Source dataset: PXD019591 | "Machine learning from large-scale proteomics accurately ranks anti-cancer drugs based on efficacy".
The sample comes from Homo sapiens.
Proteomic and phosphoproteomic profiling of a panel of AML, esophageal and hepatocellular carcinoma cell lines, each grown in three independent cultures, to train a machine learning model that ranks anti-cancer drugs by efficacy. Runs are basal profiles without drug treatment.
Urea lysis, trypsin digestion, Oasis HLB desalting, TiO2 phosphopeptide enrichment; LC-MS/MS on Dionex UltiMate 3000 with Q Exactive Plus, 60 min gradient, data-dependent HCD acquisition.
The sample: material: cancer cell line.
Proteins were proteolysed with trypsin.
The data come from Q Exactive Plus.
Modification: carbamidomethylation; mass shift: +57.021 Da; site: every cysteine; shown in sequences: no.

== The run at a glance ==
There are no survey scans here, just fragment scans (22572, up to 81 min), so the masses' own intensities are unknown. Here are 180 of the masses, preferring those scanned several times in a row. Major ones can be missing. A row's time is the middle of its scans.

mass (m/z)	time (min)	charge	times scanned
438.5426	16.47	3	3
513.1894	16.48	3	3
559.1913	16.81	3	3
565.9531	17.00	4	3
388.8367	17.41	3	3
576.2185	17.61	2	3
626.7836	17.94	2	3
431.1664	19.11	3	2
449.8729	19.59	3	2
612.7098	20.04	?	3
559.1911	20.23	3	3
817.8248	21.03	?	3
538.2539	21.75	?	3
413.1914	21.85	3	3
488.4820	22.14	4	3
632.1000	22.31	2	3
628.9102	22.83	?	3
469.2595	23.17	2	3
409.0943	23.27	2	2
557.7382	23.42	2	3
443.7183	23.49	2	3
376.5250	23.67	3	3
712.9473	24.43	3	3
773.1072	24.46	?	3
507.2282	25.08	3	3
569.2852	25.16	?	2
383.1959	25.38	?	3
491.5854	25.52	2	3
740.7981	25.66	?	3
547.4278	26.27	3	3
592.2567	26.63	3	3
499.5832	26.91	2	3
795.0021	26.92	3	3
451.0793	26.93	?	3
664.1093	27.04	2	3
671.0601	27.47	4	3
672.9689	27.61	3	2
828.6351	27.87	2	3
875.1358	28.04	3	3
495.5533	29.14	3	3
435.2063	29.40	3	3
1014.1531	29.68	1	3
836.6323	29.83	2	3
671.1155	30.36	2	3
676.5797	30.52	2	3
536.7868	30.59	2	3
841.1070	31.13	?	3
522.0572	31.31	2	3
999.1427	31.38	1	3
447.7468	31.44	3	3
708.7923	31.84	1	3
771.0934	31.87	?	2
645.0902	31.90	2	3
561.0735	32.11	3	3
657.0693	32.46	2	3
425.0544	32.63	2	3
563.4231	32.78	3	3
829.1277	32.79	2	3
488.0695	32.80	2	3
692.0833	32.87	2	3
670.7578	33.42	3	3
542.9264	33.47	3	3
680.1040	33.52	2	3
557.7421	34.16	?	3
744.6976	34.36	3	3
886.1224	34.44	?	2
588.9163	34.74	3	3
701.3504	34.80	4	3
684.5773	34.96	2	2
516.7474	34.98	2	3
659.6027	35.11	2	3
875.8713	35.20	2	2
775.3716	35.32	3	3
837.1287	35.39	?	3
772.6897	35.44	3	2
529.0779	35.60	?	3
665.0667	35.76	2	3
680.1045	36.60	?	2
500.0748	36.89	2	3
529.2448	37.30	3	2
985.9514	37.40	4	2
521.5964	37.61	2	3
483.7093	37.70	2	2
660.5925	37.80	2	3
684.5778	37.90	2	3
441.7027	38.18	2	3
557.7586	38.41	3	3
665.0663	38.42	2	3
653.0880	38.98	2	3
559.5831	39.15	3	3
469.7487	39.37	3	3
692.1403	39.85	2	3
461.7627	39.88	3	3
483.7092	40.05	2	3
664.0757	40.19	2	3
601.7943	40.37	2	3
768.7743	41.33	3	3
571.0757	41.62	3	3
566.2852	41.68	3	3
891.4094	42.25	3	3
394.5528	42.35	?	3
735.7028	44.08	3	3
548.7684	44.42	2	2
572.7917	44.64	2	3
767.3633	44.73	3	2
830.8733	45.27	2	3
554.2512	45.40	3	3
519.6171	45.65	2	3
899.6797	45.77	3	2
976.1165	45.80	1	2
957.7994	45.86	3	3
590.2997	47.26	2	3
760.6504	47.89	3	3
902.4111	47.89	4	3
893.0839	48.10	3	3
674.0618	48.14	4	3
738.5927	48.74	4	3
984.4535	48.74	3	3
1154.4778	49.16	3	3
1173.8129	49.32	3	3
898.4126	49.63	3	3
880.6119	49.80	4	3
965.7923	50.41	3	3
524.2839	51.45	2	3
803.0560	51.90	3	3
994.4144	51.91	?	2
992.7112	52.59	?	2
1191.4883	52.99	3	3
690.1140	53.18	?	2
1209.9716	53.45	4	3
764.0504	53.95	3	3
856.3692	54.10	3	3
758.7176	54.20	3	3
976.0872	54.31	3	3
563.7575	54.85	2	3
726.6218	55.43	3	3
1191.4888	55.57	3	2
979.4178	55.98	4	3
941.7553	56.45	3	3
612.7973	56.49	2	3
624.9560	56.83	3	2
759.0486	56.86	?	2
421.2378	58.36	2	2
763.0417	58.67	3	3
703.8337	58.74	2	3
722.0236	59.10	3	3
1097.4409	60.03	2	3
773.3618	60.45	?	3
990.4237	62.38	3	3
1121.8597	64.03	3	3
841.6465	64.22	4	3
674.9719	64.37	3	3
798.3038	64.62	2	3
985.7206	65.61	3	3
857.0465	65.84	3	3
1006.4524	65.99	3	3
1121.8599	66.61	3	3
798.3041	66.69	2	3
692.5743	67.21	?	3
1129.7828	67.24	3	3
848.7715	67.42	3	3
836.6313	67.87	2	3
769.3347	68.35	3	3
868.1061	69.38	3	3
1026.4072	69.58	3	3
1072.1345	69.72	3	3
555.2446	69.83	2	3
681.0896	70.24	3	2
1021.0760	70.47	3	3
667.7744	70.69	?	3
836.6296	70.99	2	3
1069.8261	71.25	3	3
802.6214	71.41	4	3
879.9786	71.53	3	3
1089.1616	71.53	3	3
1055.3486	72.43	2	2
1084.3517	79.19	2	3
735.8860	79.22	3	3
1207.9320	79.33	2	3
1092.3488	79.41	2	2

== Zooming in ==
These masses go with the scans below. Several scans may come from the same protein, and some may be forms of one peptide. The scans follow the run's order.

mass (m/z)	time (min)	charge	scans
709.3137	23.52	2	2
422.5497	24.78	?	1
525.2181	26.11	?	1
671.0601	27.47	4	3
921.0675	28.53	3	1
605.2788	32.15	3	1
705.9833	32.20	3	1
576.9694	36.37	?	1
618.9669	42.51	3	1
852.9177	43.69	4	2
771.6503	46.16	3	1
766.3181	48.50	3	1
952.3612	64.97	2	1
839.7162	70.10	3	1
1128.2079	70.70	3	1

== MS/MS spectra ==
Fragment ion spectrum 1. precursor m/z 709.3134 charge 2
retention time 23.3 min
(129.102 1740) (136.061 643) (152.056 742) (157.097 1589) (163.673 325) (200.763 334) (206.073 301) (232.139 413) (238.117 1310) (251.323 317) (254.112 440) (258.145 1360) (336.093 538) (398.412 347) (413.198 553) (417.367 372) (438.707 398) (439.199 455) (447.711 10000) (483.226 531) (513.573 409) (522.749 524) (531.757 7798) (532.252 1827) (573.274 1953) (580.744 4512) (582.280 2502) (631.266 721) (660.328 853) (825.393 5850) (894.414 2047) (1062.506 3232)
Marked peaks:
232.139,y2
825.393,y8
413.198,y8^2
580.744,y11^2
631.266,y12^2
157.097,b2
258.145,b3
894.414,y9-98
447.711,y9-98^2
483.226,y10-98^2
1062.506,y11-98
531.757,y11-98^2
582.280,y12-98^2
573.274,b13-98^2
129.102,a2
660.328,prec-98^2
336.093,int(PAS(+79.97))
What it could be:
1. GVTPAS(+79.97)PSGHSQGR - 0.99
From: Serine/threonine-protein kinase MARK2 (MARK2, Q7KZI7)

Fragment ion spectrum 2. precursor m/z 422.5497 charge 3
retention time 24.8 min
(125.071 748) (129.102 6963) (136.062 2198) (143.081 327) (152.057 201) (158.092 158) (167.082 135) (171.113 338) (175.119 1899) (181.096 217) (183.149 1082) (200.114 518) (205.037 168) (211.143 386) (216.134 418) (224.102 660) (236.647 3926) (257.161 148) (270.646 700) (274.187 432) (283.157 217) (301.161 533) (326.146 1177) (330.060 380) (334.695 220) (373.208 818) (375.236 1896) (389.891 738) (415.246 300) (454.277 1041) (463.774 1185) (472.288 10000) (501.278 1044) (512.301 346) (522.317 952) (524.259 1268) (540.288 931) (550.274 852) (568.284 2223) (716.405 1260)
Marked peaks: -
What it could be: no reliable match

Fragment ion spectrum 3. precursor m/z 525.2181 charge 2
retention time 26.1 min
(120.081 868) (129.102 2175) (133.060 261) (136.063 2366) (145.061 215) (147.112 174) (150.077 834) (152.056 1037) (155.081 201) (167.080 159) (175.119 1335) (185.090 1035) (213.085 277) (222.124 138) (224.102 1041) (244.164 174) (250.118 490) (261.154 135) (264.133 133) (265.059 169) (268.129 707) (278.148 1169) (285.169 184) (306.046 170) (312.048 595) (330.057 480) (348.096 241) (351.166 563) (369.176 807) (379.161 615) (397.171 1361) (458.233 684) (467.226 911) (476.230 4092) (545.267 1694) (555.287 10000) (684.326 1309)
Marked peaks:
175.119,y1
458.233,y4
555.287,y5
278.148,y5^2
684.326,y6
265.059,b2
167.080,b2-98
268.129,b3-98
348.096,b3-18
397.171,b4-98
476.230,prec-98^2
155.081,int(PG)
What it could be:
1. S(+79.97)PTEPGPER - 0.95
From: Wee1-like protein kinase (WEE1, P30291)

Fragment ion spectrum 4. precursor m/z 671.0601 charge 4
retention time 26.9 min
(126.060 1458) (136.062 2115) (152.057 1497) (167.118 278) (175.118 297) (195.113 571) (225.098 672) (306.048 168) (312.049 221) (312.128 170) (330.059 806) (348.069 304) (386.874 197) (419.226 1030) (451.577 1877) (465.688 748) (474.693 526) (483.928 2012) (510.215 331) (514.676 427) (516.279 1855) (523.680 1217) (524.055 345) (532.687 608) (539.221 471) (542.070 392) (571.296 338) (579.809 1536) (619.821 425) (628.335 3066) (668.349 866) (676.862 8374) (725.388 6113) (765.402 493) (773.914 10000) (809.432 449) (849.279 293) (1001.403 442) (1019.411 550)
Marked peaks:
175.118,y1
579.809,y10^2
386.874,y10^3
628.335,y11^2
419.226,y11^3
676.862,y12^2
451.577,y12^3
725.388,y13^2
483.928,y13^3
773.914,y14^2
516.279,y14^3
809.432,y15^2
225.098,b2
312.128,b3
849.279,b8
532.687,b10^2
571.296,y10-17^2
619.821,y11-17^2
668.349,y12-17^2
765.402,y14-17^2
539.221,b6-98
523.680,b10-18^2
167.118,int(PP-28)
195.113,int(PP)
What it could be:
1. SHSGTS(+79.97)PDNTAPPPPPPRPQPSHSR - 0.70
2. SHSGT(+79.97)SPDNTAPPPPPPRPQPSHSR - 0.15
3. none of these - 0.15
Too few site-determining ions to place the modification firmly.
From: RalBP1-associated Eps domain-containing protein 1 (REPS1, Q96D71)

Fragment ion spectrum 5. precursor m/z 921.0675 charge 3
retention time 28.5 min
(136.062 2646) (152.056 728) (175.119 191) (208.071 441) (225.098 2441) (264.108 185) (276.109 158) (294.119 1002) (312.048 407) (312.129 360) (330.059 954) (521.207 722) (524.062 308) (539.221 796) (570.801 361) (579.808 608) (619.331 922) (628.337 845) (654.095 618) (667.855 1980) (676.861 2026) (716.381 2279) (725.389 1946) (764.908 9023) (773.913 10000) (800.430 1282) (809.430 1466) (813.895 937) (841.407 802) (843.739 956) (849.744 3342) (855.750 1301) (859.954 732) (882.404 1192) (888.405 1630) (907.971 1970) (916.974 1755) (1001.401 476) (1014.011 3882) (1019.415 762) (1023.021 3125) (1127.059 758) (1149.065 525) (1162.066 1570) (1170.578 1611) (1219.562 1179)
Marked peaks:
175.119,y1
579.808,y10^2
628.337,y11^2
676.861,y12^2
725.389,y13^2
773.913,y14^2
809.430,y15^2
225.098,b2
312.129,b3
570.801,y10-18^2
619.331,y11-18^2
667.855,y12-18^2
716.381,y13-18^2
764.908,y14-18^2
800.430,y15-18^2
907.971,y17-98^2
1014.011,y19-98^2
294.119,b3-18
539.221,b6-98
888.405,prec-98^3
What it could be:
1. SHSGTS(+79.97)PDNT(+79.97)APPPPPPRPQPSHSR - 0.30
2. SHSGT(+79.97)S(+79.97)PDNTAPPPPPPRPQPSHSR - 0.15
3. SHSGTS(+79.97)PDNTAPPPPPPRPQPS(+79.97)HSR - 0.15
4. SHS(+79.97)GTS(+79.97)PDNTAPPPPPPRPQPSHSR - 0.10
5. none of these - 0.30
Too few site-determining ions to place the modification firmly.
From: RalBP1-associated Eps domain-containing protein 1 (REPS1, Q96D71), if the peptide is right

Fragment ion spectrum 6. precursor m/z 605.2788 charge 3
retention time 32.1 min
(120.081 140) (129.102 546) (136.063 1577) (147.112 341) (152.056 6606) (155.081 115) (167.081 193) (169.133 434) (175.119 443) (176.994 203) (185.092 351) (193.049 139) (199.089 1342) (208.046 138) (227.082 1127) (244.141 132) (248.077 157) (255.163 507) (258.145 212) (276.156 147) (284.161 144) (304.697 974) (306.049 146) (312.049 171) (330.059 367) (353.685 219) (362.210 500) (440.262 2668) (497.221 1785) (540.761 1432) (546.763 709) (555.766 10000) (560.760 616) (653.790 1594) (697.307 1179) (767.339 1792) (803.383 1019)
Marked peaks:
147.112,y1
276.156,y2
767.339,y7
497.221,y9^2
244.141,b2
129.102,y1-18
258.145,y2-18
440.262,b4-98
803.383,b7-18
362.210,b7-98^2
284.161,int(PVS)
What it could be:
1. SRLT(+79.97)PVSPESSSTEEK - 0.90
From: Sequestosome-1 (SQSTM1, Q13501)

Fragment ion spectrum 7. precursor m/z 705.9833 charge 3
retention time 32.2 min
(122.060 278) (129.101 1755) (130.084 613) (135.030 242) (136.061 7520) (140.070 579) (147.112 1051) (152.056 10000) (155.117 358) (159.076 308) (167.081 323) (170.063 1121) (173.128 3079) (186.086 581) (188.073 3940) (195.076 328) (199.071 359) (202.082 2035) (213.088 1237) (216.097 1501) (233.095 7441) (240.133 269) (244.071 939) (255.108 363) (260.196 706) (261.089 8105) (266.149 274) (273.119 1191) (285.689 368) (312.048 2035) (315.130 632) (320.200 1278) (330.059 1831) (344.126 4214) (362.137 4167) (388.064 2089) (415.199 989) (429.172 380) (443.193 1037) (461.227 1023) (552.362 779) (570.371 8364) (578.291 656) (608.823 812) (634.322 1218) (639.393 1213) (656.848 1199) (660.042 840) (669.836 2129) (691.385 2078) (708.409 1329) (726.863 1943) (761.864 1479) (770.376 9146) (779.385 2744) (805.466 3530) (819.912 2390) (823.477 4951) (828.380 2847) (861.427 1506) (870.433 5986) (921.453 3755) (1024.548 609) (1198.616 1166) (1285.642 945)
Marked peaks:
147.112,y1
260.196,y2
570.371,y5
285.689,y5^2
921.453,y8
461.227,y8^2
261.089,b2
362.137,b3
129.101,y1-18
130.084,y1-17
639.393,y6-98
320.200,y6-98^2
823.477,y8-98
1024.548,y10-98
1198.616,y12-98
1285.642,y13-98
779.385,y16-98^2
344.126,b3-18
443.193,b4-18
233.095,a2
159.076,int(AS)
186.086,int(NA)
202.082,int(SN)
255.108,int(SNA-18)
273.119,int(SNA)
What it could be:
1. METVSNASSSSNPSS(+79.97)PGRIK - 0.99
From: Sister chromatid cohesion protein PDS5 homolog B (PDS5B, Q9NTI5)

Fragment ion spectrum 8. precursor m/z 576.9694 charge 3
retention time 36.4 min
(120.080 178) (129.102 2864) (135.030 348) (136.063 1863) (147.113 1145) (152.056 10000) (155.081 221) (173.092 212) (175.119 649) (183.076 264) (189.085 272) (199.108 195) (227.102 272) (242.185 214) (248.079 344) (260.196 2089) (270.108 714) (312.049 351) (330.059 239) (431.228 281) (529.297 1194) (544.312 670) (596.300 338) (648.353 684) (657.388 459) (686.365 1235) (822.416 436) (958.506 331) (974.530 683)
Marked peaks:
147.113,y1
260.196,y2
529.297,y5
657.388,y6
129.102,y1-18
242.185,y2-18
199.108,b4-17^2
431.228,b9-98^2
974.530,b10-98
686.365,b14-98^2
544.312,prec-98^3
270.108,int(PGD)
What it could be:
1. KGVEPSPS(+79.97)PIKPGDIK - 0.55
2. KGVEPS(+79.97)PSPIKPGDIK - 0.35
Too few site-determining ions to place the modification firmly.
From: Ubiquitin recognition factor in ER-associated degradation protein 1 (UFD1, Q92890)

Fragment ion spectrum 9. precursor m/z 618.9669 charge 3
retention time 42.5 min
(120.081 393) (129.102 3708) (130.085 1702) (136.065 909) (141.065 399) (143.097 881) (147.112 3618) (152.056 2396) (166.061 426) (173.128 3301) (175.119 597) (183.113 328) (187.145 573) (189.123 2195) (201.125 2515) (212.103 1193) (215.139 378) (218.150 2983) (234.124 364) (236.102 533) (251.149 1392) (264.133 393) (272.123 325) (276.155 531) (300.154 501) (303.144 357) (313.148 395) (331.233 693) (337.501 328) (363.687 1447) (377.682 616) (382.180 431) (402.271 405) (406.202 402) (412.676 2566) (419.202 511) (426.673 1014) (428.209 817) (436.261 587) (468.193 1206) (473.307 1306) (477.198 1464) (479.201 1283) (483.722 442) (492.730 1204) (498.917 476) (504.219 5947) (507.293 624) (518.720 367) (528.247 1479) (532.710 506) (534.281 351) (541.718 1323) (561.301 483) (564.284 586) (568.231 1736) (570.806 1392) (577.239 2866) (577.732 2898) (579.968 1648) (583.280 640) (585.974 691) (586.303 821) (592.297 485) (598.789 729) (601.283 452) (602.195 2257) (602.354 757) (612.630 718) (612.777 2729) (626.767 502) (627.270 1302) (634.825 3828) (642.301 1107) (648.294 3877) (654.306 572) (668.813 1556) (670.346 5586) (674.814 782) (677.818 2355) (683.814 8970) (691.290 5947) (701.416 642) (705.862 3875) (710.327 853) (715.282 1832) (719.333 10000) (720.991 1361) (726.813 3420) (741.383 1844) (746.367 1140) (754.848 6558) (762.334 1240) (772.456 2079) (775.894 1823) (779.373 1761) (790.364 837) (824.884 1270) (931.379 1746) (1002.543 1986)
Marked peaks:
189.123,y2
276.155,y3
931.379,b8
612.777,b11^2
648.294,b12^2
683.814,b13^2
719.333,b14^2
754.848,b15^2
790.364,b16^2
479.201,b5-98
634.825,b13-98^2
674.814,b13-18^2
670.346,b14-98^2
710.327,b14-18^2
705.862,b15-98^2
741.383,b16-98^2
824.884,b17-18^2
586.303,prec-98^3
507.293,int(PPVAAA)
What it could be:
1. GSQHS(+79.97)PTRPPVAAAAASLG - 0.90
2. GS(+79.97)QHSPTRPPVAAAAASLG - 0.10
Too few site-determining ions to place the modification firmly.
From: Glucocorticoid-induced transcript 1 protein (GLCCI1, Q86VQ1)

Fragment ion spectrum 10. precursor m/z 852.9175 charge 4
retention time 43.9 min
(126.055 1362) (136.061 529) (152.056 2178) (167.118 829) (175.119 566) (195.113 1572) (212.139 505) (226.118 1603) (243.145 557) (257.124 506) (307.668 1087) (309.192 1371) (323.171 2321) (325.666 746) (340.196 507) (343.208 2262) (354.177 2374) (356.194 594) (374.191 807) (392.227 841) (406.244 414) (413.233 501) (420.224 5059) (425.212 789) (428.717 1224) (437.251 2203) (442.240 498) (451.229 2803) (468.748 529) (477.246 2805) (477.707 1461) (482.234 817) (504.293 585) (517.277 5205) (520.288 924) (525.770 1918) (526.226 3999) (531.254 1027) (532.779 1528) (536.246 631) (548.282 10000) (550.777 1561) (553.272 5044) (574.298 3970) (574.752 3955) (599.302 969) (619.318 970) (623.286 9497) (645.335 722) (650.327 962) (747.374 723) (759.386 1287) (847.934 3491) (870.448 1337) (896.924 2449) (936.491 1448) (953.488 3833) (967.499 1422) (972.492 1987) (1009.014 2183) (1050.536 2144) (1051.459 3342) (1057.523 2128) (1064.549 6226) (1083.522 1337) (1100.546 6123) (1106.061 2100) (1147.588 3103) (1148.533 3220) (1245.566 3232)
Marked peaks:
175.119,y1
343.208,y3
477.707,y8^2
1051.459,y9
1245.566,y11
623.286,y11^2
896.924,y16^2
425.212,b4
553.272,b5
650.327,b6
747.374,b7
972.492,b9
1100.546,b10
428.717,y8-98^2
953.488,y9-98
477.246,y9-98^2
1050.536,y10-98
525.770,y10-98^2
1147.588,y11-98
574.298,y11-98^2
847.934,y16-98^2
1009.014,y19-98^2
1106.061,y21-98^2
536.246,b5-17
1083.522,b10-17
167.118,int(PP-28)
195.113,int(PP)
226.118,int(PQ)
257.124,int(QQ)
323.171,int(QPP)
354.177,int(PQQ)
420.224,int(QPPP)
451.229,int(QQPP)
482.234,int(PQQQ)
517.277,int(PPPPQ)
548.282,int(PPPQQ)
645.335,int(PPPQQP)
What it could be:
1. APQQQPPPQQPPPPQPPPQQPPPPPSYS(+79.97)PAR - 0.80
2. APQQQPPPQQPPPPQPPPQQPPPPPS(+79.97)YSPAR - 0.20
Too few site-determining ions to place the modification firmly.
From: Heterogeneous nuclear ribonucleoprotein U-like protein 1 (HNRNPUL1, Q9BUJ2)

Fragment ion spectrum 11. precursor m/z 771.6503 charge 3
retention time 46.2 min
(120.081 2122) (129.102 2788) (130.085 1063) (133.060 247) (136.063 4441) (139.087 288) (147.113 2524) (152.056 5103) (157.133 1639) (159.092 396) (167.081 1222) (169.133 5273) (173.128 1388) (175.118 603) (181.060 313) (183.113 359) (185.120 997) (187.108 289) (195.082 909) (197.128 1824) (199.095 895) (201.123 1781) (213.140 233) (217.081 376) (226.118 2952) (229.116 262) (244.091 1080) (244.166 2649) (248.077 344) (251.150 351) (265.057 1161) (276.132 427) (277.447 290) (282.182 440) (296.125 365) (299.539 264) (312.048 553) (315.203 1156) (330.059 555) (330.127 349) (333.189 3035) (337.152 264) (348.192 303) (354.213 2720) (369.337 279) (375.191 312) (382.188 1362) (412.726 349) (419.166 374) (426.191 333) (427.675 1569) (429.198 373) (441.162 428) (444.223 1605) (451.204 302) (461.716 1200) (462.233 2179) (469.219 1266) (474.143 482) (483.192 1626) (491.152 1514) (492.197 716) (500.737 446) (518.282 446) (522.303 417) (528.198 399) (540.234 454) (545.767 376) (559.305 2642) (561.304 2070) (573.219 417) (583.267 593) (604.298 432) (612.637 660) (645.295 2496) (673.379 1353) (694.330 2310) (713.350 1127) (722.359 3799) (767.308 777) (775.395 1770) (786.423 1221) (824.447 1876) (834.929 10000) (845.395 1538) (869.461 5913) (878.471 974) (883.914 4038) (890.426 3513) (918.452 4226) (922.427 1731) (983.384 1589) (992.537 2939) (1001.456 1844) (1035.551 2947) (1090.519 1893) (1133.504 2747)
Marked peaks:
147.113,y1
333.189,y2
462.233,y3
561.304,y4
775.395,y6
890.426,y7
1133.504,y9
583.267,b5
129.102,y1-18
130.085,y1-17
444.223,y3-18
1001.456,y8-17
500.737,y8-18^2
197.128,b2-64
767.308,b7-98
427.675,b8-98^2
983.384,b9-98
492.197,b9-98^2
159.092,immonium W
What it could be:
1. LM(+15.99)HNAS(+79.97)DSEVDQDDVVEWK - 0.60
2. LM(+15.99)HNASDS(+79.97)EVDQDDVVEWK - 0.40
Too few site-determining ions to place the modification firmly.
From: Activity-dependent neuroprotector homeobox protein (ADNP, Q9H2P0)

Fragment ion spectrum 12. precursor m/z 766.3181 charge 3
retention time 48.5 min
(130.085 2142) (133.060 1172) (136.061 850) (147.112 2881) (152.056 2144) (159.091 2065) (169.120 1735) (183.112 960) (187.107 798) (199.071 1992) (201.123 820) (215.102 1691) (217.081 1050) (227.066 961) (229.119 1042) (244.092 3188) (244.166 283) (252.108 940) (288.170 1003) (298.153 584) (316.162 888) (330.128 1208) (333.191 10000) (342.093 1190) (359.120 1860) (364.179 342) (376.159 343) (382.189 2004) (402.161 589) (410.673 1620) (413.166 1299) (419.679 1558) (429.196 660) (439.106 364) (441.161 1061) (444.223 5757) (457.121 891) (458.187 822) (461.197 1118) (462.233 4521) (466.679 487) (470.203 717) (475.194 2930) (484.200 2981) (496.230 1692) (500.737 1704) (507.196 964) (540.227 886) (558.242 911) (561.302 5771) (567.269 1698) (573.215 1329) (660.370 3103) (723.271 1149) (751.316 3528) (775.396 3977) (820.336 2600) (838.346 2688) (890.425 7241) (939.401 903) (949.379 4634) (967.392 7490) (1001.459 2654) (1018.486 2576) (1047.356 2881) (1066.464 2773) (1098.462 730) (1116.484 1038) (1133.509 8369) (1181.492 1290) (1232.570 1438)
Marked peaks:
147.112,y1
333.191,y2
462.233,y3
561.302,y4
660.370,y5
775.396,y6
890.425,y7
1018.486,y8
1133.509,y9
1232.570,y10
382.189,b3
496.230,b4
567.269,b5
130.085,y1-17
316.162,y2-17
444.223,y3-18
1001.459,y8-17
500.737,y8-18^2
1116.484,y9-17
949.379,y16-18^2
364.179,b3-18
359.120,b6-17^2
751.316,b7-98
376.159,b7-98^2
838.346,b8-98
419.679,b8-98^2
967.392,b9-98
1047.356,b9-18
484.200,b9-98^2
1066.464,b10-98
1181.492,b11-98
187.107,int(VD-28)
199.071,int(SE-18)
201.123,int(EV-28)
215.102,int(VD)
217.081,int(SE)
229.119,int(EV)
244.092,int(DQ)
252.108,int(HN)
330.128,int(DDV)
429.196,int(DDVV)
458.187,int(VDQD)
159.091,immonium W
What it could be:
1. LMHNAS(+79.97)DSEVDQDDVVEWK - 0.95
From: Activity-dependent neuroprotector homeobox protein (ADNP, Q9H2P0)

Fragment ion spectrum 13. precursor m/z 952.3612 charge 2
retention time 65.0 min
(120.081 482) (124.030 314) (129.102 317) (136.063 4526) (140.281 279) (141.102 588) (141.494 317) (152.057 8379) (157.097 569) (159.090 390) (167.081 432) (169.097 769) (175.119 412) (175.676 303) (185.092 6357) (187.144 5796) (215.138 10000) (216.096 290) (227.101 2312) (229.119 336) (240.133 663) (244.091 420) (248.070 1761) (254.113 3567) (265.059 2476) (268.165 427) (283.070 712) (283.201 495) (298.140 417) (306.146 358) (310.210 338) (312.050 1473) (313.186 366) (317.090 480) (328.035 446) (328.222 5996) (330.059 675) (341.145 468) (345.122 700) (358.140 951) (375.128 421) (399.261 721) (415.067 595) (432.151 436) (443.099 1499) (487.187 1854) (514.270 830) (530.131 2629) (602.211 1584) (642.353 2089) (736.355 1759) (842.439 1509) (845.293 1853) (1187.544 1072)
Marked peaks:
283.070,y2
443.099,y3
530.131,y4
215.138,b2
328.222,b3
399.261,b4
185.092,y2-98
265.059,y2-18
345.122,y3-98
432.151,y4-98
310.210,b3-18
187.144,a2
141.102,int(AP-28)
169.097,int(AP)
216.096,int(NE-28)
227.101,int(PE)
244.091,int(NE)
248.070,int(SC)
298.140,int(APE)
328.035,int(CS(+79.97))
358.140,int(PEM)
415.067,int(SCS(+79.97))
487.187,int(PEME)
602.211,int(PEMED)
What it could be:
1. TLLAPEMEDNEMSCS(+79.97)P - 0.90
From: tRNA (cytidine(32)/guanosine(34)-2'-O)-methyltransferase (FTSJ1, Q9UET6)

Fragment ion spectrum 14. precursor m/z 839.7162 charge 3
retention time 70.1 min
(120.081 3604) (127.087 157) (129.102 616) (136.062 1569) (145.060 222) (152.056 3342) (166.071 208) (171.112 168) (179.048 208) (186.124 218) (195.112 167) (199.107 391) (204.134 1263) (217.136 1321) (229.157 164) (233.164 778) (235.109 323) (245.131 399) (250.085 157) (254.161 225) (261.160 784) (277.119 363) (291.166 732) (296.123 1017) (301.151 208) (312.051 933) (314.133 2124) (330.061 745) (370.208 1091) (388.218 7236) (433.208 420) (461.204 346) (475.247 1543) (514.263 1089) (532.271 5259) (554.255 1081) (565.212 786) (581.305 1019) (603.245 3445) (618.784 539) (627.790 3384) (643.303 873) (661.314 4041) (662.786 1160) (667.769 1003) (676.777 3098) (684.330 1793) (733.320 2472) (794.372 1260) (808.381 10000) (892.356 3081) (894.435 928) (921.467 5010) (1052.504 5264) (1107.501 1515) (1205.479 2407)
Marked peaks:
204.134,y2
291.166,y3
388.218,y4
475.247,y5
532.271,y6
661.314,y7
808.381,y8
921.467,y9
1052.504,y10
145.060,b2
565.212,b5
892.356,b8
1205.479,b11
603.245,b11^2
676.777,b12^2
733.320,b13^2
129.102,y1-18
186.124,y2-18
370.208,y4-18
514.263,y6-18
643.303,y7-18
794.372,b8-98
1107.501,b11-98
554.255,b11-98^2
627.790,b12-98^2
667.769,b12-18^2
684.330,b13-98^2
171.112,int(PT-28)
199.107,int(PT)
217.136,int(LM-28)
233.164,int(FL-28)
245.131,int(LM)
254.161,int(PR)
261.160,int(FL)
277.119,int(FE)
296.123,int(PTD-18)
314.133,int(PTD)
461.204,int(PTDF)
581.305,int(PRPTE)
120.081,immonium F
What it could be:
1. SGS(+79.97)PRPTEPTDFLMLFEGSPSGK - 0.95
From: Centrosomal protein of 131 kDa (CEP131, Q9UPN4)

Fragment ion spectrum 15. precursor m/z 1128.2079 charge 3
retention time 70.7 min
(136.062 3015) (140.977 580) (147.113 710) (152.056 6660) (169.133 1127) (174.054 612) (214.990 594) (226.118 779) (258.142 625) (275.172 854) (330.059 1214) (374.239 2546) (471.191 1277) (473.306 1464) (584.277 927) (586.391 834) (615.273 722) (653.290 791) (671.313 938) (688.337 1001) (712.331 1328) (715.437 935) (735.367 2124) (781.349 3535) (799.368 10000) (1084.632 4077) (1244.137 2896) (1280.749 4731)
Marked peaks:
147.113,y1
275.172,y2
374.239,y3
473.306,y4
586.391,y5
715.437,y6
1084.632,y10
1280.749,y12
671.313,b6
799.368,b7
258.142,y2-17
653.290,b6-18
735.367,b7-64
781.349,b7-18
226.118,int(QP)
471.191,int(PPM(+15.99)E)
584.277,int(PPM(+15.99)EL)
712.331,int(PPM(+15.99)ELQ)
What it could be:
1. SPPM(+15.99)ELQPPVS(+79.97)PQQSECNPVGALQELVVQK - 0.70
2. SPPM(+15.99)ELQPPVSPQQS(+79.97)ECNPVGALQELVVQK - 0.15
3. none of these - 0.15
Too few site-determining ions to place the modification firmly.
From: RISC-loading complex subunit TARBP2 (TARBP2, Q15633)

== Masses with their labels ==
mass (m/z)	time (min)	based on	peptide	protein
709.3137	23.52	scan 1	GVTPAS(+79.97)PSGHSQGR	MARK2
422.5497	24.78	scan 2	unassigned	-
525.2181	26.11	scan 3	S(+79.97)PTEPGPER	WEE1
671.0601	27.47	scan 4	SHSGTS(+79.97)PDNTAPPPPPPRPQPSHSR (site uncertain)	REPS1
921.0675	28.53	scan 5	SHSGTS(+79.97)PDNT(+79.97)APPPPPPRPQPSHSR (only a guess)	REPS1, if the peptide is right
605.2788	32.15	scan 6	SRLT(+79.97)PVSPESSSTEEK	SQSTM1
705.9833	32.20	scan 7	METVSNASSSSNPSS(+79.97)PGRIK	PDS5B
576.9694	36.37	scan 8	KGVEPSPS(+79.97)PIKPGDIK (site uncertain)	UFD1
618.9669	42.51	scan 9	GSQHS(+79.97)PTRPPVAAAAASLG (site uncertain)	GLCCI1
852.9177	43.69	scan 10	APQQQPPPQQPPPPQPPPQQPPPPPSYS(+79.97)PAR (site uncertain)	HNRNPUL1
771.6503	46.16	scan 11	LM(+15.99)HNAS(+79.97)DSEVDQDDVVEWK (site uncertain)	ADNP
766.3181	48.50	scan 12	LMHNAS(+79.97)DSEVDQDDVVEWK	ADNP
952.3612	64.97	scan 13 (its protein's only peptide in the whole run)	TLLAPEMEDNEMSCS(+79.97)P	FTSJ1 (rests on one peptide)
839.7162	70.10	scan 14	SGS(+79.97)PRPTEPTDFLMLFEGSPSGK	CEP131
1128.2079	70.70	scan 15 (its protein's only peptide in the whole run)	SPPM(+15.99)ELQPPVS(+79.97)PQQSECNPVGALQELVVQK (site uncertain)	TARBP2 (rests on one peptide)